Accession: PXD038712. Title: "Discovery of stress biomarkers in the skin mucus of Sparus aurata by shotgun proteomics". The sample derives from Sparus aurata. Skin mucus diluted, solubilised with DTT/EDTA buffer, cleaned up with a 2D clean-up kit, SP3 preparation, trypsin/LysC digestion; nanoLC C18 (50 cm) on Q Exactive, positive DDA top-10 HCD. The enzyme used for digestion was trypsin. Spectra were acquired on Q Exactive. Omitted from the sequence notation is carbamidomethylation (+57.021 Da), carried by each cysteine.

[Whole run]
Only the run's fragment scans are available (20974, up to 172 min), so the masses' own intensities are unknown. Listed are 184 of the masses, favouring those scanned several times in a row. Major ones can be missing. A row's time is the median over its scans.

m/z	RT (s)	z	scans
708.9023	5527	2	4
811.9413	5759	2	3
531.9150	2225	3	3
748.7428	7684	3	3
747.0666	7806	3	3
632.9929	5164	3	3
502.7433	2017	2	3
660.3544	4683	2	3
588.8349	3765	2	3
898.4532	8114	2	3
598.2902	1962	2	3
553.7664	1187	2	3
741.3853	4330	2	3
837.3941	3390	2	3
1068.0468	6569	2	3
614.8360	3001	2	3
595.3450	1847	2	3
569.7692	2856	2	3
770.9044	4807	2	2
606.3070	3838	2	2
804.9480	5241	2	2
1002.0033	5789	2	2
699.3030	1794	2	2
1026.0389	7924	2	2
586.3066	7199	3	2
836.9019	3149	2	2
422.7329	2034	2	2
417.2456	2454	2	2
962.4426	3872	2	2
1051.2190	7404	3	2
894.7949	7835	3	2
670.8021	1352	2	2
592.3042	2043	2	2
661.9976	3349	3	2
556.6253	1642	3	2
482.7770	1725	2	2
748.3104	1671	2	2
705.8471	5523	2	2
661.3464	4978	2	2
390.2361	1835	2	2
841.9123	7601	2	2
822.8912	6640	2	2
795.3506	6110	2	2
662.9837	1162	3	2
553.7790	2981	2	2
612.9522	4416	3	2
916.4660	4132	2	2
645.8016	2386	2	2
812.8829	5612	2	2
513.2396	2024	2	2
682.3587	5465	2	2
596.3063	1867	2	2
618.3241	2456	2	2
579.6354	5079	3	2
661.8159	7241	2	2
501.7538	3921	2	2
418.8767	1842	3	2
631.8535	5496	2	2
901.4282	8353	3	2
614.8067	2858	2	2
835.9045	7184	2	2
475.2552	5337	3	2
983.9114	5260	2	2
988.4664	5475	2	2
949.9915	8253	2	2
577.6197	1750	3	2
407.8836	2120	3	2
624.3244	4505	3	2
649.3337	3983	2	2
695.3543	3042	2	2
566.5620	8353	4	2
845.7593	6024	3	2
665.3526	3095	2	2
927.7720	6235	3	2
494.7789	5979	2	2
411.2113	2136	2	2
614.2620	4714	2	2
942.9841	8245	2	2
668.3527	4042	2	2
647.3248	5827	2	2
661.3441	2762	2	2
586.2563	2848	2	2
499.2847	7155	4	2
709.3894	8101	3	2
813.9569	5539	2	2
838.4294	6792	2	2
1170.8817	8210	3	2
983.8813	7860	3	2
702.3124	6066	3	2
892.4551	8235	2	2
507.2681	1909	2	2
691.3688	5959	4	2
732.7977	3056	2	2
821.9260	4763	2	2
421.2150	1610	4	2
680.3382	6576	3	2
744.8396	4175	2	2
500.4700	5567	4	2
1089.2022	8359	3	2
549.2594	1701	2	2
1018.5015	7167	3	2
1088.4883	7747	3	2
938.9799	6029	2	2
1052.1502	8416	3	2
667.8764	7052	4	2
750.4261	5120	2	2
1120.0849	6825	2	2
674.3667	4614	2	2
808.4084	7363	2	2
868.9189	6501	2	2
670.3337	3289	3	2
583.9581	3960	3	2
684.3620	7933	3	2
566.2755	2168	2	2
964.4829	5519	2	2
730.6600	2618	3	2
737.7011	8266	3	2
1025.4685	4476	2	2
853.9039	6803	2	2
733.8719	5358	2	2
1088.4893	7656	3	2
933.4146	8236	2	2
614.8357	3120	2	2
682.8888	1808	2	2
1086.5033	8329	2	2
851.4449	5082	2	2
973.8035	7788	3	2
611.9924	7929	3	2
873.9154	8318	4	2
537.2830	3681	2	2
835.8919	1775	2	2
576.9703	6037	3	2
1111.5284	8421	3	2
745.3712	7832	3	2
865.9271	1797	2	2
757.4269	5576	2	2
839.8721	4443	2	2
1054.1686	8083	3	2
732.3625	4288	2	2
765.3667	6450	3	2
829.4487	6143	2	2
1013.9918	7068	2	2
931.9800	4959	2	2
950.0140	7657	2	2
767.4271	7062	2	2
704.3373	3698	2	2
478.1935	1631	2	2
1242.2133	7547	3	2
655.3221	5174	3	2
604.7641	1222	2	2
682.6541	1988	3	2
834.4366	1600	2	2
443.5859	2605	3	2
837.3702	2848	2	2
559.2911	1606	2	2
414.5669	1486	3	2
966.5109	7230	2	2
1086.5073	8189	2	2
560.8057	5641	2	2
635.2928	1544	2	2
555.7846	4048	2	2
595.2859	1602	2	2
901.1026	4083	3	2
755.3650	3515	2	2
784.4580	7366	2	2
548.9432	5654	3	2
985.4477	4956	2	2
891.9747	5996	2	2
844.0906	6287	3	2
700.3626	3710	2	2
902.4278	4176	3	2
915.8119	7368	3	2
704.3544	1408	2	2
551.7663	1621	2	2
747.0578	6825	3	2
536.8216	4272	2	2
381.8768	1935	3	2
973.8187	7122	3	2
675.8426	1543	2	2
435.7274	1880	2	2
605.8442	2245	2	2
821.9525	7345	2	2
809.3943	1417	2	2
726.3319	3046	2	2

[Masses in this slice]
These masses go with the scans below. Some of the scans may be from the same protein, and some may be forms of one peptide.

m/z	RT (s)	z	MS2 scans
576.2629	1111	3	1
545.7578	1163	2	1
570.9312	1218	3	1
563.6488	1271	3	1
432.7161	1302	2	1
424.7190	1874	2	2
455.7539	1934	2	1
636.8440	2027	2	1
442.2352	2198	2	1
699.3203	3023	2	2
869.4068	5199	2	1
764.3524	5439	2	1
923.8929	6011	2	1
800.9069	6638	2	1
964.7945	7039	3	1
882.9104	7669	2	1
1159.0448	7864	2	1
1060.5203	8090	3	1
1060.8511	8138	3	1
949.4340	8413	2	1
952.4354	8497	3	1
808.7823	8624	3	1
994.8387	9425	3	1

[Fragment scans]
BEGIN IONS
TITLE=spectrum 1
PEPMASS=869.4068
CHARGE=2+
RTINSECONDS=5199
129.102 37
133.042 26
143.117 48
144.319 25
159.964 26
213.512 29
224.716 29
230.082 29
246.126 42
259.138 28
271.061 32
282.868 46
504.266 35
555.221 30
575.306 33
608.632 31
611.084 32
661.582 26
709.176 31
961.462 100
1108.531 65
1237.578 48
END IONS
Candidates, best first:
  AVNSEEFGPTMADLEK (prob. 90%)
Protein: Envoplakin a (evpla, A0A671YGU6)
Assignments: {"y(4)": 504.266, "y(5)": 575.306, "y(9)": 961.462, "y(10)": 1108.531, "y(11)": 1237.578, "y(1)-H2O": 129.102, "a(2)": 143.117}

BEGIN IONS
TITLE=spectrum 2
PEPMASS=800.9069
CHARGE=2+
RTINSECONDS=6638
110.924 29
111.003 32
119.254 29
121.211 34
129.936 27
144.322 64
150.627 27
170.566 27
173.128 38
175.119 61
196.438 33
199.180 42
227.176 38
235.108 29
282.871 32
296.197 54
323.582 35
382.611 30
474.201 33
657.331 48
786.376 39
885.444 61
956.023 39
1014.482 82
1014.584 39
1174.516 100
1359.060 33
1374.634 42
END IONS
Candidates, best first: no peptide assigned

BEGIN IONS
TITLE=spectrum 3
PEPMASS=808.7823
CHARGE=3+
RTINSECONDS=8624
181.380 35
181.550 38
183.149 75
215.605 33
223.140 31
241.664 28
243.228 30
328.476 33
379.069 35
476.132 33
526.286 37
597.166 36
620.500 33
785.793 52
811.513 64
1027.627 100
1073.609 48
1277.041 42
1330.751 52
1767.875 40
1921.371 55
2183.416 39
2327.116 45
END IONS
Candidates, best first: none found

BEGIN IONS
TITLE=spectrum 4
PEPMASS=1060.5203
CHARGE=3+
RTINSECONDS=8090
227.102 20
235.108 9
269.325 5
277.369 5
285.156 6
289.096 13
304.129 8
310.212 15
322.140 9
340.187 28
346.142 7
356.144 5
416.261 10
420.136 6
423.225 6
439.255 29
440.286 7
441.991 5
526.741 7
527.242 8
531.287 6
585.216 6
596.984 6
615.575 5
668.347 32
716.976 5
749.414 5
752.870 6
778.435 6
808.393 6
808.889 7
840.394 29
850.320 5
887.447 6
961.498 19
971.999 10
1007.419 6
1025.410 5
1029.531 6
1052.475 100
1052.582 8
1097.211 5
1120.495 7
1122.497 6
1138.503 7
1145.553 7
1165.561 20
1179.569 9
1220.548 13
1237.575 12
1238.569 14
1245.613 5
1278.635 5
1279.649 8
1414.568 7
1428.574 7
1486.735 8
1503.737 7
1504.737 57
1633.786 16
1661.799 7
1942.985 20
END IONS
Candidates, best first:
  YASICQMNGLVPIVEPEILPDGDHDLQR (prob. 99%)
Protein: Fructose-bisphosphate aldolase B (aldob, P53447)
Assignments: {"y(3)": 416.261, "y(4)": 531.287, "y(5)": 668.347, "y(7)": 840.394, "y(9)": 1052.475, "y(9)^2": 526.741, "y(10)": 1165.561, "y(11)": 1278.635, "y(13)": 1504.737, "y(13)^2": 752.870, "y(14)": 1633.786, "y(17)": 1942.985, "y(17)^2": 971.999, "b(2)": 235.108, "b(3)": 322.140, "b(9)": 1025.410, "b(10)": 1138.503, "b(11)": 1237.575, "y(13)-H2O": 1486.735, "y(14)-H2O^2": 808.393, "y(14)-NH3^2": 808.889, "b(3)-H2O": 304.129, "b(10)-H2O": 1120.495, "b(11)-NH3": 1220.548, "int. EP": 227.102, "int. NGL": 285.156, "int. CQ": 289.096, "int. LVP": 310.212, "int. PEI": 340.187, "int. EPE": 356.144, "int. CQM": 420.136, "int. PIVE": 439.255, "y(9)^2 isotope": 527.242, "b(11) isotope": 1238.569}

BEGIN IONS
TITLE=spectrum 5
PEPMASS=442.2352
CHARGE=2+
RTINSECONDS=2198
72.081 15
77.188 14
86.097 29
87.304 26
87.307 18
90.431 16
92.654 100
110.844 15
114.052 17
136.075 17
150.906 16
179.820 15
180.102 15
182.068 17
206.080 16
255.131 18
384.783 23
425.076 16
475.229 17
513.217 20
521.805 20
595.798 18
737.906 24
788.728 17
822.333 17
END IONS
Candidates, best first:
  TPLPNDAR (prob. 60%)
Protein: Peroxidasin (PXDN, A0A671VU91), if the peptide is right
Assignments: {"y(4)": 475.229, "immonium L/I": 86.097}

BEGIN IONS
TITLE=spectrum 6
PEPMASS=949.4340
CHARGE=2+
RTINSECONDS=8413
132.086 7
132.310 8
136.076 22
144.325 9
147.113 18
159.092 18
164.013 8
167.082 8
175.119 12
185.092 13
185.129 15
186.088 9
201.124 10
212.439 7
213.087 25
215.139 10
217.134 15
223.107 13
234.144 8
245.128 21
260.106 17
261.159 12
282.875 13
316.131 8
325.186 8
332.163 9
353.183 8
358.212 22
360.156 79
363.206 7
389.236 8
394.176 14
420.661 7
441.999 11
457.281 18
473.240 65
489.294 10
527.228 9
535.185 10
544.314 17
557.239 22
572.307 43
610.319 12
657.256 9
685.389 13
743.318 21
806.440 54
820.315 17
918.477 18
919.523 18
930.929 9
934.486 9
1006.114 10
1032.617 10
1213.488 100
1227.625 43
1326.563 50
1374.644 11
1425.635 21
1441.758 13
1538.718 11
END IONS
Candidates, best first:
  DPFLVLPEDEWYCSK (prob. 99%)
Protein: Si:dkey-17e16.9 (LOC115573718, A0A671WXM6)
Assignments: {"y(1)": 147.113, "y(2)": 234.144, "y(3)": 394.176, "y(4)": 557.239, "y(5)": 743.318, "y(9)": 1213.488, "y(10)": 1326.563, "y(11)": 1425.635, "y(12)": 1538.718, "b(2)": 213.087, "b(3)": 360.156, "b(4)": 473.240, "b(5)": 572.307, "b(6)": 685.389, "a(2)": 185.092, "a(3)": 332.163, "a(5)": 544.314, "int. PF-CO": 217.134, "int. PF": 245.128, "int. FL": 261.159, "int. EW": 316.131, "int. PFL": 358.212, "int. PFLV": 457.281, "int. PEDEW": 657.256, "int. PEDEWY": 820.315, "immonium Y": 136.076, "immonium W": 159.092}

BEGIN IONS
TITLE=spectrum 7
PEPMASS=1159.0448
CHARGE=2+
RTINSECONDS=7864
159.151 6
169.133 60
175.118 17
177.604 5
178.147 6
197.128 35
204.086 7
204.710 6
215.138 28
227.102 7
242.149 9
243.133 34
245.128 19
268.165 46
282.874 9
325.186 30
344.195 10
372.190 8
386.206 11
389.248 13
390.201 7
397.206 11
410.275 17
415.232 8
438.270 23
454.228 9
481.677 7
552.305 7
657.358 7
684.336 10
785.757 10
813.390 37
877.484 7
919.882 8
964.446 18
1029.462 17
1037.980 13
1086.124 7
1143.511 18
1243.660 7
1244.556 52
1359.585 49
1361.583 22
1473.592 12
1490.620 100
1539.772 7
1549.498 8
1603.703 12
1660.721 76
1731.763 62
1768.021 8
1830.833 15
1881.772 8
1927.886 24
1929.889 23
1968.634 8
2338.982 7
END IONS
Candidates, best first:
  EIFPVAGIMDTNTDTCYTIR (prob. 99%)
Protein: Envoplakin a (evpla, A0A671YGU6)
Assignments: {"y(1)": 175.118, "y(3)": 389.248, "y(6)": 813.390, "y(8)": 1029.462, "y(9)": 1143.511, "y(10)": 1244.556, "y(11)": 1359.585, "y(12)": 1490.620, "y(13)": 1603.703, "y(14)": 1660.721, "y(15)": 1731.763, "y(16)": 1830.833, "y(17)": 1927.886, "y(17)^2": 964.446, "y(18)^2": 1037.980, "b(2)": 243.133, "b(3)": 390.201, "b(6)": 657.358, "y(12)-NH3": 1473.592, "b(3)-H2O": 372.190, "a(2)": 215.138, "int. PV-CO": 169.133, "int. PV": 197.128, "int. AGI": 242.149, "int. FP": 245.128, "int. PVA": 268.165, "int. PVAG": 325.186, "int. FPV": 344.195, "int. FPVA": 415.232, "int. PVAGI": 438.270}

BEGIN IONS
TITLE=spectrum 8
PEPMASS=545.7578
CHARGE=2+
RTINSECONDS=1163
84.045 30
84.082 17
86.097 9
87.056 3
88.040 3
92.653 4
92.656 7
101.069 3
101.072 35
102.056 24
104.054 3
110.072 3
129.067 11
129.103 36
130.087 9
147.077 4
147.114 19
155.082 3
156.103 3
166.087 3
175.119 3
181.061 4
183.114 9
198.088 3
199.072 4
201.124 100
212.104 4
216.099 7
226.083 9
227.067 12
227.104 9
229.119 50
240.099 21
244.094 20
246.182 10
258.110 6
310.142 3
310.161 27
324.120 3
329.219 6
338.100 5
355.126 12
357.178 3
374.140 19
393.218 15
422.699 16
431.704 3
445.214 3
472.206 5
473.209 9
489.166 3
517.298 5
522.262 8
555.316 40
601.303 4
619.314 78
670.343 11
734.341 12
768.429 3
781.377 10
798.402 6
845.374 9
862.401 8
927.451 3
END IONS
Candidates, best first:
  VEQDPEM[+15.9949]VK (prob. 99%)
Protein: Envoplakin a (evpla, A0A671YGU6)
Assignments: {"y(1)": 147.114, "y(2)": 246.182, "y(3)": 393.218, "y(4)": 522.262, "y(5)": 619.314, "y(5)^2": 310.161, "y(6)": 734.341, "y(7)": 862.401, "y(7)^2": 431.704, "b(2)": 229.119, "b(3)": 357.178, "b(4)": 472.206, "y(1)-H2O": 129.103, "y(1)-NH3": 130.087, "y(3)-CH4SO": 329.219, "y(5)-CH4SO": 555.316, "y(5)-H2O": 601.303, "y(6)-CH4SO": 670.343, "y(7)-CH4SO": 798.402, "y(7)-NH3": 845.374, "y(7)-H2O^2": 422.699, "y(8)-CH4SO": 927.451, "a(2)": 201.124, "int. QD-CO": 216.099, "int. PE": 227.104, "int. EQ-H2O": 240.099, "int. QD": 244.094, "int. EQ": 258.110, "int. PEM[+15.9949]": 374.140, "int. PEM[+15.9949]V": 473.209, "int. DPEM[+15.9949]": 489.166, "immonium E-H2O": 84.045, "immonium K-NH3": 84.082, "immonium D": 88.040, "immonium Q": 101.072, "immonium E": 102.056, "immonium M": 104.054}

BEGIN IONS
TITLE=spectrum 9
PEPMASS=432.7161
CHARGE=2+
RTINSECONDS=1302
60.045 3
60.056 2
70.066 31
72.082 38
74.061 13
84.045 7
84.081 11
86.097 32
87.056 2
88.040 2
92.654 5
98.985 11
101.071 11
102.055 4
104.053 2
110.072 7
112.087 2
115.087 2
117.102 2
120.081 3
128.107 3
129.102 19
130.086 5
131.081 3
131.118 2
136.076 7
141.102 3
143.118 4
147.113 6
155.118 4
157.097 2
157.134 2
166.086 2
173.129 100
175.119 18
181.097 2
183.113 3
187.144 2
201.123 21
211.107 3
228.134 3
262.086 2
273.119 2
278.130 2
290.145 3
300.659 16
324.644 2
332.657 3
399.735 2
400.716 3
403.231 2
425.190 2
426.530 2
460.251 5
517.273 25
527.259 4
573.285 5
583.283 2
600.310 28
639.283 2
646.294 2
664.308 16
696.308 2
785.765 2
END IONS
Candidates, best first:
  TVM[+15.9949]GGLDR (prob. 99%)
Protein: Ba1 globin, like (HBE1, A0A671UR14)
Assignments: {"y(1)": 175.119, "y(2)": 290.145, "y(3)": 403.231, "y(4)": 460.251, "y(5)": 517.273, "y(6)": 664.308, "y(6)^2": 332.657, "b(2)": 201.123, "y(2)-NH3": 273.119, "y(6)-CH4SO": 600.310, "y(6)-H2O": 646.294, "y(6)-CH4SO^2": 300.659, "b(2)-H2O": 183.113, "a(1)": 74.061, "a(2)": 173.129, "p-CH4SO^2": 400.716, "int. GGL": 228.134, "int. M[+15.9949]GG": 262.086, "immonium V": 72.082, "immonium L/I": 86.097, "immonium D": 88.040, "immonium M": 104.053, "immonium R-NH3": 112.087}

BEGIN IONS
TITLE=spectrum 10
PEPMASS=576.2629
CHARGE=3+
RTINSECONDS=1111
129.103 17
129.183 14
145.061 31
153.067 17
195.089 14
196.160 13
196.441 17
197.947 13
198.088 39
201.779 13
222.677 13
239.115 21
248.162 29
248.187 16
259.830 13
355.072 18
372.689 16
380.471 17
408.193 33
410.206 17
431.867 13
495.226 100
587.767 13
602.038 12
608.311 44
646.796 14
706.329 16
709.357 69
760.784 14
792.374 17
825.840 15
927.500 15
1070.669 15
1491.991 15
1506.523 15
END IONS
Candidates, best first:
  GSATTHM[+15.9949]STQTISCTK (prob. 90%)
Protein: Fibrinogen alpha chain (fga, A0A671UFZ0)
Assignments: {"y(2)": 248.162, "y(3)": 408.193, "y(4)": 495.226, "y(5)": 608.311, "y(6)": 709.357, "b(2)": 145.061, "y(1)-H2O": 129.103, "y(7)-H2O^2": 410.206, "b(3)-H2O": 198.088, "int. TH": 239.115}

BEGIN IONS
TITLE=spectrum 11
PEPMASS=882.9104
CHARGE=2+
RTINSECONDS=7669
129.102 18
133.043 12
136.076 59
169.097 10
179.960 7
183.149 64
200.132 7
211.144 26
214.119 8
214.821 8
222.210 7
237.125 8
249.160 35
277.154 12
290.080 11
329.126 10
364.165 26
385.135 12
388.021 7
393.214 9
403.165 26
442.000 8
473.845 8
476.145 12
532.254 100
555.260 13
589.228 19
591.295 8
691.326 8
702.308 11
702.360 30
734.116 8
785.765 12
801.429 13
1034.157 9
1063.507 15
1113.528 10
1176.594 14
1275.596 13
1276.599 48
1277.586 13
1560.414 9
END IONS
Candidates, best first:
  ADCEILMMVGLPACGK (prob. 90%)
Protein: Heterogeneous nuclear ribonucleoprotein U like 1 (HNRNPUL1, A0A671XLI7)
Assignments: {"y(3)": 364.165, "y(5)": 532.254, "y(7)": 702.360, "y(8)": 801.429, "y(10)": 1063.507, "y(11)": 1176.594, "b(4)": 476.145, "b(5)": 589.228, "b(6)": 702.308, "y(1)-H2O": 129.102, "int. PAC": 329.126, "int. CEI": 403.165, "immonium C(cam)": 133.043}

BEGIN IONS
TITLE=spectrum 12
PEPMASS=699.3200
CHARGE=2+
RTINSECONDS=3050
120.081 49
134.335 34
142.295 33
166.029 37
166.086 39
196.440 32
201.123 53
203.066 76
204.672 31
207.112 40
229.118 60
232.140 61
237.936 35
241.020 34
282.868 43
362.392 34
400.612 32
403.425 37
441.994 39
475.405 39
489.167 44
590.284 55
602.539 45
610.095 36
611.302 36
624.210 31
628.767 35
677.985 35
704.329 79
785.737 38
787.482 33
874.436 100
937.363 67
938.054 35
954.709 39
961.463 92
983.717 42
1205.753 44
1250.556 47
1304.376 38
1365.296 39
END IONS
Candidates, best first:
  SDSFSGINSVGDGR (prob. 90%)
Protein: glutamine--fructose-6-phosphate transaminase (isomerizing) (GFPT2, A0A671WFI5)
Assignments: {"y(2)": 232.140, "y(6)": 590.284, "y(7)": 704.329, "y(9)": 874.436, "y(10)": 961.463, "b(2)": 203.066, "immonium F": 120.081}

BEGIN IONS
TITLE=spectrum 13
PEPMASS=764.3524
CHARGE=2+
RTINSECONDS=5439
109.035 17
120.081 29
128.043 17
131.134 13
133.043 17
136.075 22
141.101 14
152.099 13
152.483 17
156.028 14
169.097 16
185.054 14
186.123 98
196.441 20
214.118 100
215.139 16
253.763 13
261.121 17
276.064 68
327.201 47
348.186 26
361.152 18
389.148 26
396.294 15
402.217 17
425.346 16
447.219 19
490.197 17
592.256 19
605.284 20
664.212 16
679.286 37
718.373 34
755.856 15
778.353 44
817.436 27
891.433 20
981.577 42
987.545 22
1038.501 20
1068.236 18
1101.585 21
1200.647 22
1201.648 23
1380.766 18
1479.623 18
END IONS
Candidates, best first:
  CDITFLVSEDGSGK (prob. 99%)
Protein: Phosphotransferase (LOC115594786, A0A671VAV2)
Assignments: {"y(4)": 348.186, "y(6)": 592.256, "y(7)": 679.286, "y(8)": 778.353, "y(9)": 891.433, "y(10)": 1038.501, "b(2)": 276.064, "b(3)": 389.148, "b(4)": 490.197, "y(2)-H2O": 186.123, "a(1)": 133.043, "a(3)": 361.152, "immonium F": 120.081}

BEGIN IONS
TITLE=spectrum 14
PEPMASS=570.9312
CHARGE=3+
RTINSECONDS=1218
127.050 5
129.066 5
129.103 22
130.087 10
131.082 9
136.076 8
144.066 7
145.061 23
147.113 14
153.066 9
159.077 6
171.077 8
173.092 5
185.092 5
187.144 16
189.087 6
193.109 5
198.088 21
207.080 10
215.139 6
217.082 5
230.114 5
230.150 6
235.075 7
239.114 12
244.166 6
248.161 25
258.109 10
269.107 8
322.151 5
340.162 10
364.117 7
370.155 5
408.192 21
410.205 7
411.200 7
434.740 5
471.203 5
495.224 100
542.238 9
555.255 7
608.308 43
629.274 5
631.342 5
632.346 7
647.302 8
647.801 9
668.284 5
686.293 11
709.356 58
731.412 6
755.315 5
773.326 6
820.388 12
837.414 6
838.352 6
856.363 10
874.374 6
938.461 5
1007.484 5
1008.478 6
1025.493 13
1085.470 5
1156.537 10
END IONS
Relative to scan 10, the neutral mass is about 16.00 Da lighter. The peaks in common include scan 10's b(2), y(2), y(3), y(4), y(5) and y(6).
Candidates, best first:
  GSATTHMSTQTISCTK (prob. 99%)
Protein: Fibrinogen alpha chain (fga, A0A671UFZ0)
Assignments: {"y(1)": 147.113, "y(2)": 248.161, "y(3)": 408.192, "y(4)": 495.224, "y(5)": 608.308, "y(6)": 709.356, "y(7)": 837.414, "y(8)": 938.461, "y(9)": 1025.493, "y(10)": 1156.537, "y(11)^2": 647.302, "b(2)": 145.061, "b(6)": 555.255, "b(7)": 686.293, "b(8)": 773.326, "b(9)": 874.374, "y(1)-H2O": 129.103, "y(1)-NH3": 130.087, "y(2)-H2O": 230.150, "y(7)-NH3": 820.388, "y(7)-H2O^2": 410.205, "y(9)-H2O": 1007.484, "b(2)-H2O": 127.050, "b(3)-H2O": 198.088, "b(7)-H2O": 668.284, "b(8)-H2O": 755.315, "b(9)-H2O": 856.363, "b(11)-H2O": 1085.470, "int. SA-CO": 131.082, "int. SA": 159.077, "int. ST-H2O": 171.077, "int. AT": 173.092, "int. TI-CO": 187.144, "int. ST": 189.087, "int. TI": 215.139, "int. TQ": 230.114, "int. TH": 239.114, "int. HM": 269.107, "int. TTH-H2O": 322.151, "int. TTH": 340.162, "int. THM": 370.155, "int. ATTH": 411.200, "int. TTHM": 471.203, "y(11)^2 isotope": 647.801}

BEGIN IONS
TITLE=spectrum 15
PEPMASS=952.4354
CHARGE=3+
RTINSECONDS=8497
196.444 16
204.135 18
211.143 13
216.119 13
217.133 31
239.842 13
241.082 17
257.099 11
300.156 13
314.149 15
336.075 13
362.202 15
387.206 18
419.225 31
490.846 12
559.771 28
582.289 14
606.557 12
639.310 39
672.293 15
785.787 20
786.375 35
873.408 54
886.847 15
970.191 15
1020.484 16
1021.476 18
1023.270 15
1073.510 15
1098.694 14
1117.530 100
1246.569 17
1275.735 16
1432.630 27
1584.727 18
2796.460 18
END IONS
Candidates, best first:
  IGWSLNYCSTQLGEEPFSFGYGGTGK (prob. 90%)
Protein: Heterogeneous nuclear ribonucleoprotein U like 1 (HNRNPUL1, A0A671XLI7)
Assignments: {"y(2)": 204.135, "y(4)": 362.202, "y(5)": 419.225, "y(6)": 582.289, "y(7)": 639.310, "y(8)": 786.375, "y(9)": 873.408, "y(10)": 1020.484, "y(11)": 1117.530, "y(12)": 1246.569, "y(14)": 1432.630, "int. LGE": 300.156}

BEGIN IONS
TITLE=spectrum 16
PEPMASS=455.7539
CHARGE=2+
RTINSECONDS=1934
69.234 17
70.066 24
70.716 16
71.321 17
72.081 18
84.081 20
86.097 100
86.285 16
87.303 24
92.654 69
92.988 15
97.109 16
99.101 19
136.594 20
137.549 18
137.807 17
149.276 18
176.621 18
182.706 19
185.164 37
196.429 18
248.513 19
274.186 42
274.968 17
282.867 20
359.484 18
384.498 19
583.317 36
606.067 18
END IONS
Candidates, best first:
  IVDPPDVR (prob. 90%)
Protein: Envoplakin a (evpla, A0A671YGU6)
Assignments: {"y(2)": 274.186, "y(5)": 583.317, "a(2)": 185.164, "immonium P": 70.066, "immonium V": 72.081, "immonium L/I": 86.097}

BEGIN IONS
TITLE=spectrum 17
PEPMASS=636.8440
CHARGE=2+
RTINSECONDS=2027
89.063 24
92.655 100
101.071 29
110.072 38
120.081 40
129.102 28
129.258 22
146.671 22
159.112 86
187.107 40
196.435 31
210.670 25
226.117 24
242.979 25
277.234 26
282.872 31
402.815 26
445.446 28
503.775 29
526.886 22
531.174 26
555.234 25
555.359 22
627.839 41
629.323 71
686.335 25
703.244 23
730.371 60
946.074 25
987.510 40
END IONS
Candidates, best first:
  SVVGSITPQQEK (prob. 90%)
Protein: ATP synthase subunit b (ATP5PB, A0A671TKW0)
Assignments: {"y(5)": 629.323, "y(6)": 730.371, "y(9)": 987.510, "b(2)": 187.107, "y(1)-H2O": 129.102, "a(2)": 159.112, "p-H2O^2": 627.839, "immonium Q": 101.071}

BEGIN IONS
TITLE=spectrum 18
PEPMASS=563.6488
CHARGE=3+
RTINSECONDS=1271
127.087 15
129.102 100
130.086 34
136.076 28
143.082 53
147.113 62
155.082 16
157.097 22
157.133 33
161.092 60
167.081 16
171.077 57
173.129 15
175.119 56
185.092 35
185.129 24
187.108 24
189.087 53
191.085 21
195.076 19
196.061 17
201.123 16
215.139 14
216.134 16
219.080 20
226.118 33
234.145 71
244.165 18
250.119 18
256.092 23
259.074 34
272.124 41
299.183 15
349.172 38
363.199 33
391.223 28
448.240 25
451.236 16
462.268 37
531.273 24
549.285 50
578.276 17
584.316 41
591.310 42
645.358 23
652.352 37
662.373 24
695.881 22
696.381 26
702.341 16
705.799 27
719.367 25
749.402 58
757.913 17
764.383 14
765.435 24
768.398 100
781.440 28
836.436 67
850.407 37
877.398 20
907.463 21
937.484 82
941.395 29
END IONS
Candidates, best first:
  AARPQGALRPSPSPQR (prob. 99%)
Protein: non-specific serine/threonine protein kinase (zmp:0000000881, A0A671Y3S1)
Assignments: {"y(1)": 175.119, "y(5)": 584.316, "y(7)": 768.398, "y(13)^2": 695.881, "b(2)": 143.082, "b(3)": 299.183, "b(7)": 652.352, "b(8)": 765.435, "b(13)^2": 645.358, "b(15)^2": 757.913, "b(15)-NH3^2": 749.402, "int. SPS": 272.124, "y(13)^2 isotope": 696.381}

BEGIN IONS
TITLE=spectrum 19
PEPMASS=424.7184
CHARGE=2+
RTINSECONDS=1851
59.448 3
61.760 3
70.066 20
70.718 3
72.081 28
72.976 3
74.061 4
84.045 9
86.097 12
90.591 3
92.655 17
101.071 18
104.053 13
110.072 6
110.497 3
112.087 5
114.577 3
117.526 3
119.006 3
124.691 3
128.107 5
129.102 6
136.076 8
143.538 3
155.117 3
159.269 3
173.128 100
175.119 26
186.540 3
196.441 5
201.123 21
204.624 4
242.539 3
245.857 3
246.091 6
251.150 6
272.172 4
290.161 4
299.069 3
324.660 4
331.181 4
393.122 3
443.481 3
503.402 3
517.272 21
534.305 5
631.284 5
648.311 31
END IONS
Relative to scan 9, the neutral mass is about 16.00 Da lighter. The peaks in common include scan 9's b(2), y(1) and y(5). Shifted by that mass, divided by the ion's charge: scan 9's y(6) to 648.311, y(6)^2 to 324.660.
Candidates, best first:
  TVMGGLDR (prob. 70%)
Protein: Ba1 globin, like (HBE1, A0A671UR14), if the peptide is right
Assignments: {"y(1)": 175.119, "y(5)": 517.272, "y(6)": 648.311, "y(6)^2": 324.660, "b(2)": 201.123, "y(6)-NH3": 631.284, "a(1)": 74.061, "a(2)": 173.128, "int. MGG": 246.091, "immonium V": 72.081, "immonium L/I": 86.097, "immonium M": 104.053, "immonium R-NH3": 112.087}

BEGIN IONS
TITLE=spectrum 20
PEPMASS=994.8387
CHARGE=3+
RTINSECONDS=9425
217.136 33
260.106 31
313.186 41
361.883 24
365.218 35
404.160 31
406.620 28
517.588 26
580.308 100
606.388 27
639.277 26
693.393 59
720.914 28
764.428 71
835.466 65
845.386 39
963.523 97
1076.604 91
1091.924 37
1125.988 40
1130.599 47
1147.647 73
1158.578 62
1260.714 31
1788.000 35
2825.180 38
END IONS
Candidates, best first:
  IMTGDMTLVDELSGMQLAIQAAISQAFK (prob. 90%)
Protein: Leucine zipper and CTNNBIP1 domain containing (LZIC, A0A671UQC6)
Assignments: {"y(3)": 365.218, "y(5)": 580.308, "y(6)": 693.393, "y(7)": 764.428, "y(8)": 835.466, "y(9)": 963.523, "y(10)": 1076.604, "y(11)": 1147.647, "b(8)-H2O": 845.386, "a(2)": 217.136, "int. MQ": 260.106, "int. QLA": 313.186, "int. SGMQ": 404.160}

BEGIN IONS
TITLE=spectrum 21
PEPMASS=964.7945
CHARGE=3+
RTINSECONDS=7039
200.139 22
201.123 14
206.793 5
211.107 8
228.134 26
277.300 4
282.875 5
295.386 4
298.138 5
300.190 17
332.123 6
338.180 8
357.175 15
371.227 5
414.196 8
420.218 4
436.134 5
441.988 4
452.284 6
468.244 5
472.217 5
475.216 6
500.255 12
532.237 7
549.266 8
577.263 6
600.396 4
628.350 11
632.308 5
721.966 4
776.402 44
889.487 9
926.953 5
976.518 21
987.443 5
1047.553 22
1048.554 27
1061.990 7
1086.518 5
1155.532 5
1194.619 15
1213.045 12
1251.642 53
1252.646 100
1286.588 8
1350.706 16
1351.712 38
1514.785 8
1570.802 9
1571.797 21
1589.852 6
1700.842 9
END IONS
Candidates, best first:
  SIVAVDWSTQTMSSLAEVDEDKPNNR (prob. 90%)
Protein: Regucalcin (RGN, A0A671YSJ5)
Assignments: {"y(4)": 500.255, "y(5)": 628.350, "y(8)": 987.443, "y(9)": 1086.518, "y(11)": 1286.588, "b(2)": 201.123, "b(3)": 300.190, "b(4)": 371.227, "b(5)-H2O": 452.284}
Probably co-isolated: NLEGYVGFASLPNQVYR/2 at m/z 963.99, with b(2) 228.134, y(2) 338.180, b(3) 357.175, b(4) 414.196, b(5) 577.263, y(6) 776.402, y(7) 889.487, y(8) 976.518, y(9) 1047.553, y(10) 1194.619, y(11) 1251.642, y(12) 1350.706, y(14) 1570.802

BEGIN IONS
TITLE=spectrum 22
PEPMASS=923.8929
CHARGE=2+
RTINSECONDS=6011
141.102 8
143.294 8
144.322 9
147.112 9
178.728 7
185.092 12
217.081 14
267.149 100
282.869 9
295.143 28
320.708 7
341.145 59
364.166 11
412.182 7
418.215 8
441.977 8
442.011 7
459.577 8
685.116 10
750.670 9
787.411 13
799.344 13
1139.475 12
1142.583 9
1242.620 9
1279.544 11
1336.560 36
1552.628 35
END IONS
Candidates, best first: unassigned

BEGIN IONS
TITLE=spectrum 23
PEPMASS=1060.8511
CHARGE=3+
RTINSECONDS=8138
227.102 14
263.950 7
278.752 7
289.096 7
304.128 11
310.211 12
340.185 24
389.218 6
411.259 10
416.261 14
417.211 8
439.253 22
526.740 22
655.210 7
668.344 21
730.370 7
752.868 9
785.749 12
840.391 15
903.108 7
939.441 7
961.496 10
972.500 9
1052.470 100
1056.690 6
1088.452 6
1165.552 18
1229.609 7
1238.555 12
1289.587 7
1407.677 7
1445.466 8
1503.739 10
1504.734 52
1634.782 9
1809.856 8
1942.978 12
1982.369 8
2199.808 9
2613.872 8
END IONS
Compared with scan 4, the neutral mass is about 0.99 Da heavier. The peaks in common include scan 4's y(5), y(7), y(9), y(9)^2, y(10), y(13), y(13)^2 and y(17). Moved by the same mass: that scan's b(11) to 1238.555.
Candidates, best first:
  YASICQMN[+0.9840]GLVPIVEPEILPDGDHDLQR (prob. 80%)
Protein: Fructose-bisphosphate aldolase B (aldob, P53447), if the peptide is right
Assignments: {"y(3)": 416.261, "y(5)": 668.344, "y(7)": 840.391, "y(9)": 1052.470, "y(9)^2": 526.740, "y(10)": 1165.552, "y(12)": 1407.677, "y(13)": 1504.734, "y(13)^2": 752.868, "y(17)": 1942.978, "y(22)^2": 1229.609, "b(11)": 1238.555, "b(3)-H2O": 304.128, "b(4)-H2O": 417.211, "int. EP": 227.102, "int. CQ": 289.096, "int. LVP": 310.211, "int. PEI": 340.185, "int. PIVE": 439.253}

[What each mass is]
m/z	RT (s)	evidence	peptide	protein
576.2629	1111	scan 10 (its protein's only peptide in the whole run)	GSATTHM[+15.9949]STQTISCTK	fga (rests on one peptide)
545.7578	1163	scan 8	VEQDPEM[+15.9949]VK	evpla
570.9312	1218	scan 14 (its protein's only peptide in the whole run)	GSATTHMSTQTISCTK	fga (rests on one peptide)
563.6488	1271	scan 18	AARPQGALRPSPSPQR	non-specific serine/threonine protein kinase (A0A671Y3S1)
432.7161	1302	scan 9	TVM[+15.9949]GGLDR	HBE1
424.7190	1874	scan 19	TVMGGLDR (uncertain)	HBE1, if the peptide is right
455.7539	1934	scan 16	IVDPPDVR	evpla
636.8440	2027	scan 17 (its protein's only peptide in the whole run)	SVVGSITPQQEK	ATP5PB (rests on one peptide)
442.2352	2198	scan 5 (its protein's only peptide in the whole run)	TPLPNDAR (uncertain)	PXDN, if the peptide is right (rests on one peptide)
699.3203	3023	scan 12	SDSFSGINSVGDGR	GFPT2
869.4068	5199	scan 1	AVNSEEFGPTMADLEK	evpla
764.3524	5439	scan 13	CDITFLVSEDGSGK	Phosphotransferase (A0A671VAV2)
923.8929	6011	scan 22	unassigned	-
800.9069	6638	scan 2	unassigned	-
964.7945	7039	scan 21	SIVAVDWSTQTMSSLAEVDEDKPNNR	RGN
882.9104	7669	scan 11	ADCEILMMVGLPACGK	HNRNPUL1
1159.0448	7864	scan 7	EIFPVAGIMDTNTDTCYTIR	evpla
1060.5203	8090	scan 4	YASICQMNGLVPIVEPEILPDGDHDLQR	aldob
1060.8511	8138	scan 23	YASICQMN[+0.9840]GLVPIVEPEILPDGDHDLQR (uncertain)	aldob, if the peptide is right
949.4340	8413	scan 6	DPFLVLPEDEWYCSK	Si:dkey-17e16.9 (A0A671WXM6)
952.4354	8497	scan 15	IGWSLNYCSTQLGEEPFSFGYGGTGK	HNRNPUL1
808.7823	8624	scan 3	unassigned	-
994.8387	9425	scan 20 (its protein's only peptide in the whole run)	IMTGDMTLVDELSGMQLAIQAAISQAFK	LZIC (rests on one peptide)

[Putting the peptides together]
- Scans 1, 7, 8 and 16: 4 peptides of Envoplakin a (evpla, A0A671YGU6). These scans cover residues 146-161, 245-252, 1055-1063 and 1782-1801 of its 1991 residues.
- Scans 11 and 15: 2 peptides of Heterogeneous nuclear ribonucleoprotein U like 1 (HNRNPUL1, A0A671XLI7). These scans cover residues 352-377 and 487-502 of its 887 residues.